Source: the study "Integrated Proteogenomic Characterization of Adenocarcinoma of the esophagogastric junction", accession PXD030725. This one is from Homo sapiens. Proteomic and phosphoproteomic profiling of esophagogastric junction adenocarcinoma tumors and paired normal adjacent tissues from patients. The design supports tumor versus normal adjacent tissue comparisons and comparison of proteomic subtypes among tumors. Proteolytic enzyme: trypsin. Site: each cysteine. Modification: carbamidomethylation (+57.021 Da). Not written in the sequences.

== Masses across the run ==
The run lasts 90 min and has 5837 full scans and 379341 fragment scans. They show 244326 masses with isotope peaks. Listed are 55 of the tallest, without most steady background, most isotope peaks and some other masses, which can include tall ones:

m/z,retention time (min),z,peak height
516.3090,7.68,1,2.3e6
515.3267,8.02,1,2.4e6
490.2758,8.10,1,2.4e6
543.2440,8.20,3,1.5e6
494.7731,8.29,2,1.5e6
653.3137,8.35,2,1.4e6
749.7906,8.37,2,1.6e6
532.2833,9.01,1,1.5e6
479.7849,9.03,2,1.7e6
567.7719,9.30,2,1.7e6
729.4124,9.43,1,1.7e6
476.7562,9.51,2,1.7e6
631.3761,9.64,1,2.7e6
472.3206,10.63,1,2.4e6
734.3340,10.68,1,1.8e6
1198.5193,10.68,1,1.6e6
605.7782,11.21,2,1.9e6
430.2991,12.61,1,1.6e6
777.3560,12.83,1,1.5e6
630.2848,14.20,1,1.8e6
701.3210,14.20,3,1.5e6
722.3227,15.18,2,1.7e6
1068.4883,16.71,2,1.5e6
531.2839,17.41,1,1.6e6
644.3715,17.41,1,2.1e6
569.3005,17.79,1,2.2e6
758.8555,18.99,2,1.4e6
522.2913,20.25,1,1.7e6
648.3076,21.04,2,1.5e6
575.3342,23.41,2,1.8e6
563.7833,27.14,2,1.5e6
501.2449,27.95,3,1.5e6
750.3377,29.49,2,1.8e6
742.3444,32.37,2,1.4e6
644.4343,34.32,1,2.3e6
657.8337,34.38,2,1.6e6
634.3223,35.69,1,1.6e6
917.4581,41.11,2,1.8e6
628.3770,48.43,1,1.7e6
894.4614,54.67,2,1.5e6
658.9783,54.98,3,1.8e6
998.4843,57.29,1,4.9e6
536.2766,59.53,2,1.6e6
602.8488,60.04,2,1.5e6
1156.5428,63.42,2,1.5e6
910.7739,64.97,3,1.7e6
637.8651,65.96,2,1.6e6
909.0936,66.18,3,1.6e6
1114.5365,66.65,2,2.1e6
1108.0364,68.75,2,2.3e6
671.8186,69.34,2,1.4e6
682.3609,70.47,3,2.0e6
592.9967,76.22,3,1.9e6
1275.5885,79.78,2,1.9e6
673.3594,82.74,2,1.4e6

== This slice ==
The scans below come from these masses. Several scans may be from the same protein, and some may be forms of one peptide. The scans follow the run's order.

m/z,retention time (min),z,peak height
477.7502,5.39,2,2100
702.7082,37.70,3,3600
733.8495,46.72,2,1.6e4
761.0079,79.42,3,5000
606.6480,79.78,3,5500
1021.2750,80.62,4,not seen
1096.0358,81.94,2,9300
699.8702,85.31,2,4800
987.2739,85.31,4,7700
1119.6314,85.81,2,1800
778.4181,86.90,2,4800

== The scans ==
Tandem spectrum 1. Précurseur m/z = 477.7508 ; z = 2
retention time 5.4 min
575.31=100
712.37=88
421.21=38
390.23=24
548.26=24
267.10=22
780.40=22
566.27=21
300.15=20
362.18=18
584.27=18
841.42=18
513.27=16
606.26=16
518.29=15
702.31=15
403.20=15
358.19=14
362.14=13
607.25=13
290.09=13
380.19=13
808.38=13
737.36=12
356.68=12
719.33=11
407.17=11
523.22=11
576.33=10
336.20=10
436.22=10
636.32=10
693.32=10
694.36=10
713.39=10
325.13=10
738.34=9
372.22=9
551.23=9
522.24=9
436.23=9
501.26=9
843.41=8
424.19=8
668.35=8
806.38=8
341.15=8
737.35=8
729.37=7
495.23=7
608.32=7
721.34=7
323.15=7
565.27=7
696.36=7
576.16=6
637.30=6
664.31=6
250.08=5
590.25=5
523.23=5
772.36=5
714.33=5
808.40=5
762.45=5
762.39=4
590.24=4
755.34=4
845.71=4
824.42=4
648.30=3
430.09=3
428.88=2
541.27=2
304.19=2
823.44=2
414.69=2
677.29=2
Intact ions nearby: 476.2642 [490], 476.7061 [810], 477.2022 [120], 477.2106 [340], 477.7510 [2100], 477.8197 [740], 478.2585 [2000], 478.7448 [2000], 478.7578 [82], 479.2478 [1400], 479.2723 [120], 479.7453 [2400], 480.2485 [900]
Best match: LEHGQATAK
Match confidence: 0.99
Not ruled out: none found
Protein: Epiplakin (EPPK1, P58107)
Peak labels:
| m/z | ion |
|---|---|
| 323.15 | int(HGQ) |
| 356.68 | y_7 2+ |
| 362.18 | b_3-H2O |
| 372.22 | y_4-H2O |
| 380.19 | b_3 |
| 390.23 | y_4 |
| 421.21 | y_8 2+ |
| 501.26 | y_5-NH3 |
| 518.29 | y_5 |
| 548.26 | b_5-NH3 |
| 565.27 | b_5 |
| 575.31 | y_6 |
| 636.32 | b_6 |
| 694.36 | y_7-H2O |
| 712.37 | y_7 |
| 737.36 | b_7 |
| 780.40 | a_8 |
| 808.40 | b_8 |
| 841.42 | y_8 |

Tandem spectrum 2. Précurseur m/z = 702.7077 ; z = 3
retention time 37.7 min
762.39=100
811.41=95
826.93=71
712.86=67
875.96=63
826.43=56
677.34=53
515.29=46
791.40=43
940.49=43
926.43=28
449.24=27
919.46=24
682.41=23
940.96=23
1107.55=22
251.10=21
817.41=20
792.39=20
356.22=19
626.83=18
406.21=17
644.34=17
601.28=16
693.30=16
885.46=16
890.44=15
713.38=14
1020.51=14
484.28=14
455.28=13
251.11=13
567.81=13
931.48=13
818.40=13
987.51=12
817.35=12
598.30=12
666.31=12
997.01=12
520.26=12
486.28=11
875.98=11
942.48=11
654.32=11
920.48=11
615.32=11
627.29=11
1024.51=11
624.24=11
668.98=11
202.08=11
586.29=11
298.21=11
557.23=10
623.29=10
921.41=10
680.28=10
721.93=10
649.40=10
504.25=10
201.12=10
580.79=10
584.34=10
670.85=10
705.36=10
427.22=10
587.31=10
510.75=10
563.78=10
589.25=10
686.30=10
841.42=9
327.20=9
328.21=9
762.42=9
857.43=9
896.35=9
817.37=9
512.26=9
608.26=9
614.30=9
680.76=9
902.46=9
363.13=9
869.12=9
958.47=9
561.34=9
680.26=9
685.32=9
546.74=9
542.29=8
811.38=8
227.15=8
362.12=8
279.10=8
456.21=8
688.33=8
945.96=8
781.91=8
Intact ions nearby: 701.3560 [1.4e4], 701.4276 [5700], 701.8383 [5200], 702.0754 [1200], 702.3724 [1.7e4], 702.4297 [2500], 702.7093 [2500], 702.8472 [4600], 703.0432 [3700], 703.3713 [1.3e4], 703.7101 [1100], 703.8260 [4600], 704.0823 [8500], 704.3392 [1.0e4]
Best match: LLEVQVATGGVIDPQHHHR
Match confidence: 0.99
Not ruled out: none found
Protein: Epiplakin (EPPK1, P58107)
Peak labels:
| m/z | ion |
|---|---|
| 327.20 | int(VQV) |
| 356.22 | b_3 |
| 406.21 | y_6 2+ |
| 449.24 | y_3 |
| 520.26 | y_8 2+ |
| 586.29 | y_4 |
| 598.30 | y_10 2+ |
| 626.83 | y_11 2+ |
| 677.34 | y_12 2+ |
| 682.41 | b_6 |
| 712.86 | y_13 2+ |
| 762.39 | y_14 2+ |
| 811.41 | y_6 |
| 817.41 | y_15-H2O 2+ |
| 826.43 | y_15 2+ |
| 826.93 | y_15 2+ isotope |
| 875.96 | y_16 2+ |
| 926.43 | y_7 |
| 931.48 | y_17-H2O 2+ |
| 940.49 | y_17 2+ |
| 997.01 | y_18 2+ |
Probably mixed in: ILASTQFEPTAAR [z=2] - b_3 298.21, y_5 515.29, y_7 791.40, y_8 919.46, b_9 987.51, y_9 1020.51

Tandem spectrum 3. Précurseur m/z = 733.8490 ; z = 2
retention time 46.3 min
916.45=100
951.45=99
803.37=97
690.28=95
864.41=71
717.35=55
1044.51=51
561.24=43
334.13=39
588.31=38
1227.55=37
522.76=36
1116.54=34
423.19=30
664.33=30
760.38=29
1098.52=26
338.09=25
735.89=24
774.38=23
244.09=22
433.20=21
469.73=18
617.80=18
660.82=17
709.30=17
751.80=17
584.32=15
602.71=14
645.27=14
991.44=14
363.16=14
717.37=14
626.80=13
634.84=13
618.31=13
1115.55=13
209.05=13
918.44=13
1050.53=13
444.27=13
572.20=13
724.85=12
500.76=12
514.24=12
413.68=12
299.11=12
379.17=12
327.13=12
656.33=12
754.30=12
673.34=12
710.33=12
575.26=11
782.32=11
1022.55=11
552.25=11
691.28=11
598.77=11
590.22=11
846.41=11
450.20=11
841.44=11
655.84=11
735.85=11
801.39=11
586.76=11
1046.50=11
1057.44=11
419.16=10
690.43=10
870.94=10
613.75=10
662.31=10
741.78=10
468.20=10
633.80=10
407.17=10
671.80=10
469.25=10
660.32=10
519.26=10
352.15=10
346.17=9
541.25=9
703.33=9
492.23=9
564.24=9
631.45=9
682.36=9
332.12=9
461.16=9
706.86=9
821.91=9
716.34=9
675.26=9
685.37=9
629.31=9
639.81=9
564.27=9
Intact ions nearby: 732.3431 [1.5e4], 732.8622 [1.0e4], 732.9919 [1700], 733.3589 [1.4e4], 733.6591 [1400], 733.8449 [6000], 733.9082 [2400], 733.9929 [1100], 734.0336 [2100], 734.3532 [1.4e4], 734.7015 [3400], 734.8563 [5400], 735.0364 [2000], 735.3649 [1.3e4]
Best match: TSYAQLLEECPR
Match confidence: 0.99
Not ruled out: none found
Protein: Epiplakin (EPPK1, P58107)
Peak labels:
| m/z | ion |
|---|---|
| 334.13 | b_3-H2O |
| 352.15 | b_3 |
| 423.19 | b_4 |
| 450.20 | int(SYAQ) |
| 514.24 | y_8-NH3 2+ |
| 522.76 | y_8 2+ |
| 561.24 | y_4 |
| 639.81 | y_10 2+ |
| 664.33 | b_6 |
| 690.28 | y_5 |
| 760.38 | b_7-NH3 |
| 803.37 | y_6 |
| 916.45 | y_7 |
| 1044.51 | y_8 |
| 1098.52 | y_9-NH3 |
| 1115.55 | y_9 |

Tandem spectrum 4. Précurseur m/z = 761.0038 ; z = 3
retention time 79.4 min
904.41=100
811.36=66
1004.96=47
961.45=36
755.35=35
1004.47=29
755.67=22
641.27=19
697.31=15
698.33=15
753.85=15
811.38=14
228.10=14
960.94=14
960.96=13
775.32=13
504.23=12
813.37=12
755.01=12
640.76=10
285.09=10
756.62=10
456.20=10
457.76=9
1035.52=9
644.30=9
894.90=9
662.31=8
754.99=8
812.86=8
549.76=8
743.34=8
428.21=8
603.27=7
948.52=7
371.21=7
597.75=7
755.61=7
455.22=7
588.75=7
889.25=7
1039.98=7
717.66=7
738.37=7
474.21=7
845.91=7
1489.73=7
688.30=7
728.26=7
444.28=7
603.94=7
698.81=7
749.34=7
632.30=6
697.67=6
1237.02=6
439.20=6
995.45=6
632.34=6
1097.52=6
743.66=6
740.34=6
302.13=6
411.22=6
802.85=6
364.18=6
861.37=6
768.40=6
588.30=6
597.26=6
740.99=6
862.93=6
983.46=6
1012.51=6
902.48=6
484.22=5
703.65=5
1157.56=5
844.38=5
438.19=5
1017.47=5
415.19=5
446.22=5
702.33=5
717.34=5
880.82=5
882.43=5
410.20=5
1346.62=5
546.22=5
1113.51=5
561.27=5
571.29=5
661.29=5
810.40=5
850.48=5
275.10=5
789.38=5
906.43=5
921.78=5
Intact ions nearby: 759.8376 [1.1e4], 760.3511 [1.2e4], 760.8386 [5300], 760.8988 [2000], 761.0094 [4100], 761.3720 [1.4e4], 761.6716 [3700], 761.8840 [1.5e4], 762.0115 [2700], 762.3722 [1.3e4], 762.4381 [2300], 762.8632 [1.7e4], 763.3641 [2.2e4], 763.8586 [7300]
Best match: DGTSLWDLLSSCHFTEEQR
Match confidence: 0.99
Not ruled out: none found
Protein: Epiplakin (EPPK1, P58107)
Peak labels:
| m/z | ion |
|---|---|
| 415.19 | y_3-NH3 |
| 456.20 | b_5-H2O |
| 561.27 | y_4 |
| 588.75 | y_9-NH3 2+ |
| 597.26 | y_9 2+ |
| 640.76 | y_10 2+ |
| 644.30 | y_5-H2O |
| 662.31 | y_5 |
| 688.30 | y_11-H2O 2+ |
| 697.31 | y_11 2+ |
| 753.85 | y_12 2+ |
| 755.01 | prec-H2O 3+ |
| 755.35 | prec-NH3 3+ |
| 775.32 | b_7 |
| 802.85 | y_13-NH3 2+ |
| 811.36 | y_13 2+ |
| 904.41 | y_14 2+ |
| 960.94 | y_15 2+ |
| 995.45 | y_16-H2O 2+ |
| 1004.47 | y_16 2+ |
| 1004.96 | y_16 2+ isotope |
| 1157.56 | b_11-H2O |

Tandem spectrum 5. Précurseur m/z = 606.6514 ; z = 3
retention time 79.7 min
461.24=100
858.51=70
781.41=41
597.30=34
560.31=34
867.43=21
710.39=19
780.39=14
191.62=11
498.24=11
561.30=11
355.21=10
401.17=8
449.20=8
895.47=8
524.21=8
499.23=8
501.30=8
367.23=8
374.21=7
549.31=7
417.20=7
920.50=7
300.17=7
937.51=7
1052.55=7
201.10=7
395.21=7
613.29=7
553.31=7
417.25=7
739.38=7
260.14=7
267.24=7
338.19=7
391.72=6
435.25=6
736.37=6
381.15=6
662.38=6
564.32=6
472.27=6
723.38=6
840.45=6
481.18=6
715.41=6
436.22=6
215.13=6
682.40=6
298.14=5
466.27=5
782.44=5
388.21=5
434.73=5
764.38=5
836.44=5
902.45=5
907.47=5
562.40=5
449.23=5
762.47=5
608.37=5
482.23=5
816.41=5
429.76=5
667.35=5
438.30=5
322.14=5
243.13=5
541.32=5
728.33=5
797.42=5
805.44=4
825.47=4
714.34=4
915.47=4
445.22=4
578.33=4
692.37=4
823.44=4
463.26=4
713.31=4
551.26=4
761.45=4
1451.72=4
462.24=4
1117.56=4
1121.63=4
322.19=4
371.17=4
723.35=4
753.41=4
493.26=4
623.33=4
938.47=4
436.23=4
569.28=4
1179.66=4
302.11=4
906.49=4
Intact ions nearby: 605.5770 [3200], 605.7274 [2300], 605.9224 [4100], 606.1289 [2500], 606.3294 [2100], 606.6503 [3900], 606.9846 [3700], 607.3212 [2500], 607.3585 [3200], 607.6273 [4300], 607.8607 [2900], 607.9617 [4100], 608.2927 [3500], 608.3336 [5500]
Best match: AVPVWDVLASGYVSGAAR
Match confidence: 0.98
Not ruled out: none found
Protein: Epiplakin (EPPK1, P58107)
Peak labels:
| m/z | ion |
|---|---|
| 300.17 | y_3-NH3 |
| 367.23 | b_4 |
| 374.21 | y_4 |
| 461.24 | y_5 |
| 553.31 | b_5 |
| 560.31 | y_6 |
| 597.30 | int(PVWDV) |
| 723.38 | y_7 |
| 780.39 | y_8 |
| 867.43 | y_9 |
| 938.47 | y_10 |
| 1451.72 | y_14 |

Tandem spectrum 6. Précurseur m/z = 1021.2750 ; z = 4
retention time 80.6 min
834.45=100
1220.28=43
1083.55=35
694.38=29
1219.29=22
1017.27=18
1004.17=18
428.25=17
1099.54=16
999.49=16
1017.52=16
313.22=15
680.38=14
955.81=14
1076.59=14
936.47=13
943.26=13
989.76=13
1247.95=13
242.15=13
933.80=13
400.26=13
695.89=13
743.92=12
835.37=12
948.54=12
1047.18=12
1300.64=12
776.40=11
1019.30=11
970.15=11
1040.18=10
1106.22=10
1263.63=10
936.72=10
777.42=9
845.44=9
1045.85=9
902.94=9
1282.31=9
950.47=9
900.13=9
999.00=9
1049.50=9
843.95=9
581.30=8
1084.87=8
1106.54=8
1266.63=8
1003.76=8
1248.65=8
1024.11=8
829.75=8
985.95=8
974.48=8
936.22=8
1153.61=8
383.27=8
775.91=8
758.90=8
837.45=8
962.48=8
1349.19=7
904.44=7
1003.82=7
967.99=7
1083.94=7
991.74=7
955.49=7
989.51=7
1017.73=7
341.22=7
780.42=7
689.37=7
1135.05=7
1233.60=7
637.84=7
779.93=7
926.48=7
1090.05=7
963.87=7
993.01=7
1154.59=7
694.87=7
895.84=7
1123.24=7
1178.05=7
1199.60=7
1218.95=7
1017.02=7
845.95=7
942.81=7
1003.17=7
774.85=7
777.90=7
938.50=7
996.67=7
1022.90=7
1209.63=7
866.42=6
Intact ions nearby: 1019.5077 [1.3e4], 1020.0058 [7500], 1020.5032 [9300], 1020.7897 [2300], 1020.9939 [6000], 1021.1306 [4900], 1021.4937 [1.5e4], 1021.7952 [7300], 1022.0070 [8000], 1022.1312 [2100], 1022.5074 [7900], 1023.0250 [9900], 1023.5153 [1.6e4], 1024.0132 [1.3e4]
Best match: AGLVSPELHEQLLVAEQAVTGHHDPFSGSQIPLFQAMK
Match confidence: 0.90
Not ruled out: none found
Protein: Epiplakin (EPPK1, P58107)
Peak labels:
| m/z | ion |
|---|---|
| 242.15 | b_3 |
| 313.22 | a_4 |
| 341.22 | b_4 |
| 400.26 | a_5 |
| 428.25 | b_5 |
| 581.30 | b_11 2+ |
| 637.84 | b_12 2+ |
| 694.38 | b_13 2+ |
| 743.92 | b_14 2+ |
| 775.91 | y_14 2+ |
| 834.45 | y_7 |
| 843.95 | b_16 2+ |
| 999.00 | y_18 2+ |
| 1003.17 | b_29 3+ |
| 1017.02 | prec-NH3 4+ |
| 1017.27 | prec-NH3 4+ isotope |
| 1017.52 | prec-NH3 4+ 2nd isotope |
| 1045.85 | b_30 3+ |
| 1049.50 | y_19 2+ |
| 1083.55 | b_31 3+ |
| 1090.05 | y_20-H2O 2+ |
| 1153.61 | b_33 3+ |
| 1218.95 | y_33 3+ |
| 1219.29 | y_33 3+ isotope |
| 1247.95 | y_34 3+ |
| 1266.63 | b_24 2+ |

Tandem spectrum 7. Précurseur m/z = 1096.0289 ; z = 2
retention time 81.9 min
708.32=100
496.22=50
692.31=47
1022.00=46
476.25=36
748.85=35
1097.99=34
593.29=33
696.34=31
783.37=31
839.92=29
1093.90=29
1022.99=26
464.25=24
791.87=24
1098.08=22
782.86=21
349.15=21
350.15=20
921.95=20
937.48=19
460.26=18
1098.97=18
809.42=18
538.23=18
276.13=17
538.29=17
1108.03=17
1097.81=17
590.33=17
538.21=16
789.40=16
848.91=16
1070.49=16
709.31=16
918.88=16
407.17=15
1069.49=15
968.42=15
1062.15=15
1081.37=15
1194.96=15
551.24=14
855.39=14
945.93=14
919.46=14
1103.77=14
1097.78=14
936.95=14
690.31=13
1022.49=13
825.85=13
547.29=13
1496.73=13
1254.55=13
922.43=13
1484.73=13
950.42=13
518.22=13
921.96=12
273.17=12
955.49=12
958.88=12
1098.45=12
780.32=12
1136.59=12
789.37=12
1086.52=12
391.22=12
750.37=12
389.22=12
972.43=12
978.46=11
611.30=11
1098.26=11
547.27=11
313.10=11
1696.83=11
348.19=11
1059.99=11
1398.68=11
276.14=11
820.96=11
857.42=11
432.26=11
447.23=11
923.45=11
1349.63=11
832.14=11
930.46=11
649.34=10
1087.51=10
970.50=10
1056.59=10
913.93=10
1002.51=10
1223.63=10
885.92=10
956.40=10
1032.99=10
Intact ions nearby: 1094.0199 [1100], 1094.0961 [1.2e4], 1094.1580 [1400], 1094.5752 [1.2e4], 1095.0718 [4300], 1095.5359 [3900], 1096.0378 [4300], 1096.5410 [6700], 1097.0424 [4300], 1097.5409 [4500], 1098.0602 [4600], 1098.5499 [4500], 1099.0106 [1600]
Best match: AVTGYTDPYTGQQISLFQAM
Match confidence: 0.90
Not ruled out: none found
Protein: Epiplakin (EPPK1, P58107)
Peak labels:
| m/z | ion |
|---|---|
| 349.15 | y_3 |
| 389.22 | int(LFQ) |
| 476.25 | int(SLFQ) |
| 496.22 | y_4 |
| 593.29 | b_6 |
| 690.31 | b_7-H2O |
| 696.34 | y_6 |
| 708.32 | b_7 |
| 809.42 | y_7 |
| 919.46 | y_8-H2O |
| 937.48 | y_8 |
| 950.42 | b_9-H2O |
| 968.42 | b_9 |
| 1069.49 | b_10 |
| 1070.49 | b_10 isotope |
| 1087.51 | prec-NH3 2+ |
| 1254.55 | b_12 |

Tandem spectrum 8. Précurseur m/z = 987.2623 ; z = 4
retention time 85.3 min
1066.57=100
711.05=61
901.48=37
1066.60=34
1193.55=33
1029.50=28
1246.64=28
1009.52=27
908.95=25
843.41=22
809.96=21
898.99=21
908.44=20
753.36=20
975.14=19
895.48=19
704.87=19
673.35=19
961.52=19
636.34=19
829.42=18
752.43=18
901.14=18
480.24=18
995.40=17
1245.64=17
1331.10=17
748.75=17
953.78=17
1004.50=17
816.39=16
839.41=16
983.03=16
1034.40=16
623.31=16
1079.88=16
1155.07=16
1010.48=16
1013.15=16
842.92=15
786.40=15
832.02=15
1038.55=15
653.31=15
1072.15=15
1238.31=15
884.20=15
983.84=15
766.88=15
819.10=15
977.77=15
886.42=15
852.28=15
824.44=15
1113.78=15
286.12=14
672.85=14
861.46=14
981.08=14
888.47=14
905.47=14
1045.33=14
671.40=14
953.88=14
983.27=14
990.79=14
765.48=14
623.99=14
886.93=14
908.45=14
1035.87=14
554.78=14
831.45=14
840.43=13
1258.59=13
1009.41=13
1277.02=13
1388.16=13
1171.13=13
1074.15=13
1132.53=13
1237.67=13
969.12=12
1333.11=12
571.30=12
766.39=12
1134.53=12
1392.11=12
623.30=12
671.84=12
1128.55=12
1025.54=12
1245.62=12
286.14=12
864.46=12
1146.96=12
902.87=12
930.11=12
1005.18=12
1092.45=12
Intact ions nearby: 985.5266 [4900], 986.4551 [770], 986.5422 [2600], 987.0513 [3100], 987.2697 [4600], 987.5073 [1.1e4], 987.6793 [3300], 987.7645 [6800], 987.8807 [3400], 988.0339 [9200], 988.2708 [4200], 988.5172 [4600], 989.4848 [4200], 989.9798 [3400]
Best match: SFFQAATEHLLPMGTALPLLEAQAATHTLVDPITGQR
Match confidence: 0.90
Not ruled out: none found
Protein: Epiplakin (EPPK1, P58107)
Peak labels:
| m/z | ion |
|---|---|
| 623.31 | b_11 2+ |
| 671.84 | b_12 2+ |
| 704.87 | y_13 2+ |
| 711.05 | y_20 3+ |
| 748.75 | y_21 3+ |
| 753.36 | b_7 |
| 786.40 | y_7 |
| 816.39 | b_15 2+ |
| 843.41 | b_16-NH3 2+ |
| 901.14 | y_26 3+ |
| 908.45 | b_17 2+ |
| 908.95 | b_17 2+ isotope |
| 1132.53 | b_10 |
| 1245.62 | b_11 |

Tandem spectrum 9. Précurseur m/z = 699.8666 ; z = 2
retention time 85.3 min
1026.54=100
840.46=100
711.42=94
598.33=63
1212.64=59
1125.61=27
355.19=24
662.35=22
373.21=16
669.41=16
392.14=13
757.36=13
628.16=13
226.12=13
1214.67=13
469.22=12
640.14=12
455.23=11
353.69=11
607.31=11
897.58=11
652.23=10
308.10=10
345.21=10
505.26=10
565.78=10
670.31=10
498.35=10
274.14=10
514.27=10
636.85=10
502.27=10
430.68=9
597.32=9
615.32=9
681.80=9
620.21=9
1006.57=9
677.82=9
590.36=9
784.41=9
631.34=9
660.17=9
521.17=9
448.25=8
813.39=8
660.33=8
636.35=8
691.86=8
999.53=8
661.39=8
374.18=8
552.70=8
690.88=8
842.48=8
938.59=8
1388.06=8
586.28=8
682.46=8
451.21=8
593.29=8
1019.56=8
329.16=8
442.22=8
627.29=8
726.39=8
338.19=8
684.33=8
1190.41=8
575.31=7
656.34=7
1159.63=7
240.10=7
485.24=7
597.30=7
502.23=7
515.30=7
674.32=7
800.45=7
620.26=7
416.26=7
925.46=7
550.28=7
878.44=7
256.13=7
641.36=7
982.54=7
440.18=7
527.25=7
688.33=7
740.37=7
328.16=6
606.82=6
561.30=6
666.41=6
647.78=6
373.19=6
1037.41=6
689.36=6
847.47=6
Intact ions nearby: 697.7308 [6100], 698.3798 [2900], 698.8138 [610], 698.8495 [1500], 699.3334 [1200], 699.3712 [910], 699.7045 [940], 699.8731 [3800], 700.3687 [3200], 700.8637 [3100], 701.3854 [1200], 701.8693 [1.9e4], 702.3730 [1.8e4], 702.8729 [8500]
Best match: SVSVWELLFYR
Match confidence: 0.99
Not ruled out: none found
Protein: Epiplakin (EPPK1, P58107)
Peak labels:
| m/z | ion |
|---|---|
| 256.13 | b_3-H2O |
| 274.14 | b_3 |
| 338.19 | y_2 |
| 355.19 | b_4-H2O |
| 373.21 | b_4 |
| 485.24 | y_3 |
| 505.26 | y_7-NH3 2+ |
| 598.33 | y_4 |
| 606.82 | y_9 2+ |
| 660.33 | a_6 |
| 670.31 | b_6-H2O |
| 688.33 | b_6 |
| 690.88 | prec-H2O 2+ |
| 711.42 | y_5 |
| 840.46 | y_6 |
| 1026.54 | y_7 |
| 1125.61 | y_8 |
| 1212.64 | y_9 |

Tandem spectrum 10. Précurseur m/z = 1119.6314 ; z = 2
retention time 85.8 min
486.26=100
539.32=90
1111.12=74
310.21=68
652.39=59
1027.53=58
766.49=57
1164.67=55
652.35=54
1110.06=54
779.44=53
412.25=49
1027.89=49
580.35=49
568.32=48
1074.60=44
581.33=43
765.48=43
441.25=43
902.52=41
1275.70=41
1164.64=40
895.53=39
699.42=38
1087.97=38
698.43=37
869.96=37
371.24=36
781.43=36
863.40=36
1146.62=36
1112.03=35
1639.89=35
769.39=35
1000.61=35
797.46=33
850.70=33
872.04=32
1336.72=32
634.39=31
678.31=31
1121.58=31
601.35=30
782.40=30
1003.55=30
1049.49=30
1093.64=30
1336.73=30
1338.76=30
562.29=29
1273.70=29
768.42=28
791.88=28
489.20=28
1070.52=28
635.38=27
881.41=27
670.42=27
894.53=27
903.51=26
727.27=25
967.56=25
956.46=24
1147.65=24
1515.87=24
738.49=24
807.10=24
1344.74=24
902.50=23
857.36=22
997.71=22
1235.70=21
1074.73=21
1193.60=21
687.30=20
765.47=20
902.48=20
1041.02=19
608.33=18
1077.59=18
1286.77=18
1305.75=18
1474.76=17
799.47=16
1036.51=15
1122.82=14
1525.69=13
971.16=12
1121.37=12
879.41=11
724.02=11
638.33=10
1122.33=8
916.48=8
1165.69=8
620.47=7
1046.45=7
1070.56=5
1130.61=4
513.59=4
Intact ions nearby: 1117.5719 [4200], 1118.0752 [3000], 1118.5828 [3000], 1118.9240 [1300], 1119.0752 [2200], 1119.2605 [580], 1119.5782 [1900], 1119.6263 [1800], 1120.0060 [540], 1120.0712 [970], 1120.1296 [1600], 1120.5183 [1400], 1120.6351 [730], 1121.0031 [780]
Best match: PGTALVLLEAQAATGFVIDPVR
Match confidence: 0.99
Not ruled out: none found
Protein: Epiplakin (EPPK1, P58107)
Peak labels:
| m/z | ion |
|---|---|
| 371.24 | y_3 |
| 486.26 | y_4 |
| 539.32 | b_6 |
| 634.39 | b_7-H2O |
| 652.39 | b_7 |
| 698.43 | y_6 |
| 765.48 | b_8 |
| 894.53 | b_9 |
| 902.50 | y_8 |
| 903.51 | y_8 isotope |
| 1003.55 | y_9 |
| 1074.60 | y_10 |
| 1093.64 | b_11 |
| 1111.12 | prec-NH3 2+ |
| 1147.65 | b_12-NH3 |
| 1164.67 | b_12 |
| 1235.70 | b_13 |
| 1273.70 | y_12 |
| 1336.73 | b_14 |
| 1344.74 | y_13 |
| 1639.89 | b_17 |

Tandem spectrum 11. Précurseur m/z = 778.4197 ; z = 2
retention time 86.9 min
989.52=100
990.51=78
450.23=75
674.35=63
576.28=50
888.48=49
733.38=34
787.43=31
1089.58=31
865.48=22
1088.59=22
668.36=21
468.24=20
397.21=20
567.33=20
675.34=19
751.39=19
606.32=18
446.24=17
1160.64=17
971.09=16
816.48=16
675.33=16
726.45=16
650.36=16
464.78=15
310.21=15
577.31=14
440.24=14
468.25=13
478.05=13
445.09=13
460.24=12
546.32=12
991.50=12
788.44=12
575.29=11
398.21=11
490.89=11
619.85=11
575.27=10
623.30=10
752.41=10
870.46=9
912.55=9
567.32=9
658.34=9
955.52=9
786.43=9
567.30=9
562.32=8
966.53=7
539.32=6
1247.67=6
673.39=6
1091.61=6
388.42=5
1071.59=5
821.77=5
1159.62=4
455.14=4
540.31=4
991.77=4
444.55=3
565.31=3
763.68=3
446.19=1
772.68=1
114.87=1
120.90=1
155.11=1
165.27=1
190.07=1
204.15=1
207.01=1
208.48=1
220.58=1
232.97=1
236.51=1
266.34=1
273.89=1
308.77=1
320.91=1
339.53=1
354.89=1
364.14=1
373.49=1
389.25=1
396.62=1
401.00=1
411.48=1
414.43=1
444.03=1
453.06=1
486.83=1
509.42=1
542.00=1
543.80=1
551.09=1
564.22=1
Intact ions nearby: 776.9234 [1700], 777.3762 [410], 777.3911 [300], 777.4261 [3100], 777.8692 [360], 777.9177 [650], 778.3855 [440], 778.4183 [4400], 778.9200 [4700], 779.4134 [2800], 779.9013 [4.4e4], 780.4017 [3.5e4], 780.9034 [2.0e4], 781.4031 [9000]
Best match: [-17.0265]-QVVSAVTTLVEAAER
Match confidence: 0.99
Not ruled out: none found
Protein: Epiplakin (EPPK1, P58107)
Peak labels:
| m/z | ion |
|---|---|
| 397.21 | b_4 |
| 446.24 | y_4 |
| 450.23 | b_5-H2O |
| 468.25 | b_5 |
| 539.32 | a_6 |
| 567.32 | b_6 |
| 575.29 | y_5 |
| 650.36 | b_7-H2O |
| 668.36 | b_7 |
| 674.35 | y_6 |
| 751.39 | b_8-H2O |
| 787.43 | y_7 |
| 865.48 | b_9-NH3 |
| 870.46 | y_8-H2O |
| 888.48 | y_8 |
| 989.52 | y_9 |
| 1071.59 | y_10-NH3 |
| 1088.59 | y_10 |
| 1159.62 | y_11 |

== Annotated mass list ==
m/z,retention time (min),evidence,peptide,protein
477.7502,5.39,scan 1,LEHGQATAK,EPPK1
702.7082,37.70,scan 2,LLEVQVATGGVIDPQHHHR,EPPK1
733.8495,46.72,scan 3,TSYAQLLEECPR,EPPK1
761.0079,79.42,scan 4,DGTSLWDLLSSCHFTEEQR,EPPK1
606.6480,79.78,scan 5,AVPVWDVLASGYVSGAAR,EPPK1
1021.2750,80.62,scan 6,AGLVSPELHEQLLVAEQAVTGHHDPFSGSQIPLFQAMK,EPPK1
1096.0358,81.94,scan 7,AVTGYTDPYTGQQISLFQAM,EPPK1
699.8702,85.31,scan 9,SVSVWELLFYR,EPPK1
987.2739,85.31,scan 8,SFFQAATEHLLPMGTALPLLEAQAATHTLVDPITGQR,EPPK1
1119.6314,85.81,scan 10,PGTALVLLEAQAATGFVIDPVR,EPPK1
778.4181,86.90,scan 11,[-17.0265]-QVVSAVTTLVEAAER,EPPK1

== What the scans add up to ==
- Scans 1, 2, 3, 4, 5, 6, 7, 8, 9, 10 and 11: 11 peptides of Epiplakin (EPPK1, P58107). These scans cover residues 300-336, 345-382, 586-594, 687-706, 1093-1104, 1140-1158, 1500-1514, 2006-2024, 2256-2277, 2451-2461 and 4670-4687 of its 5088 residues.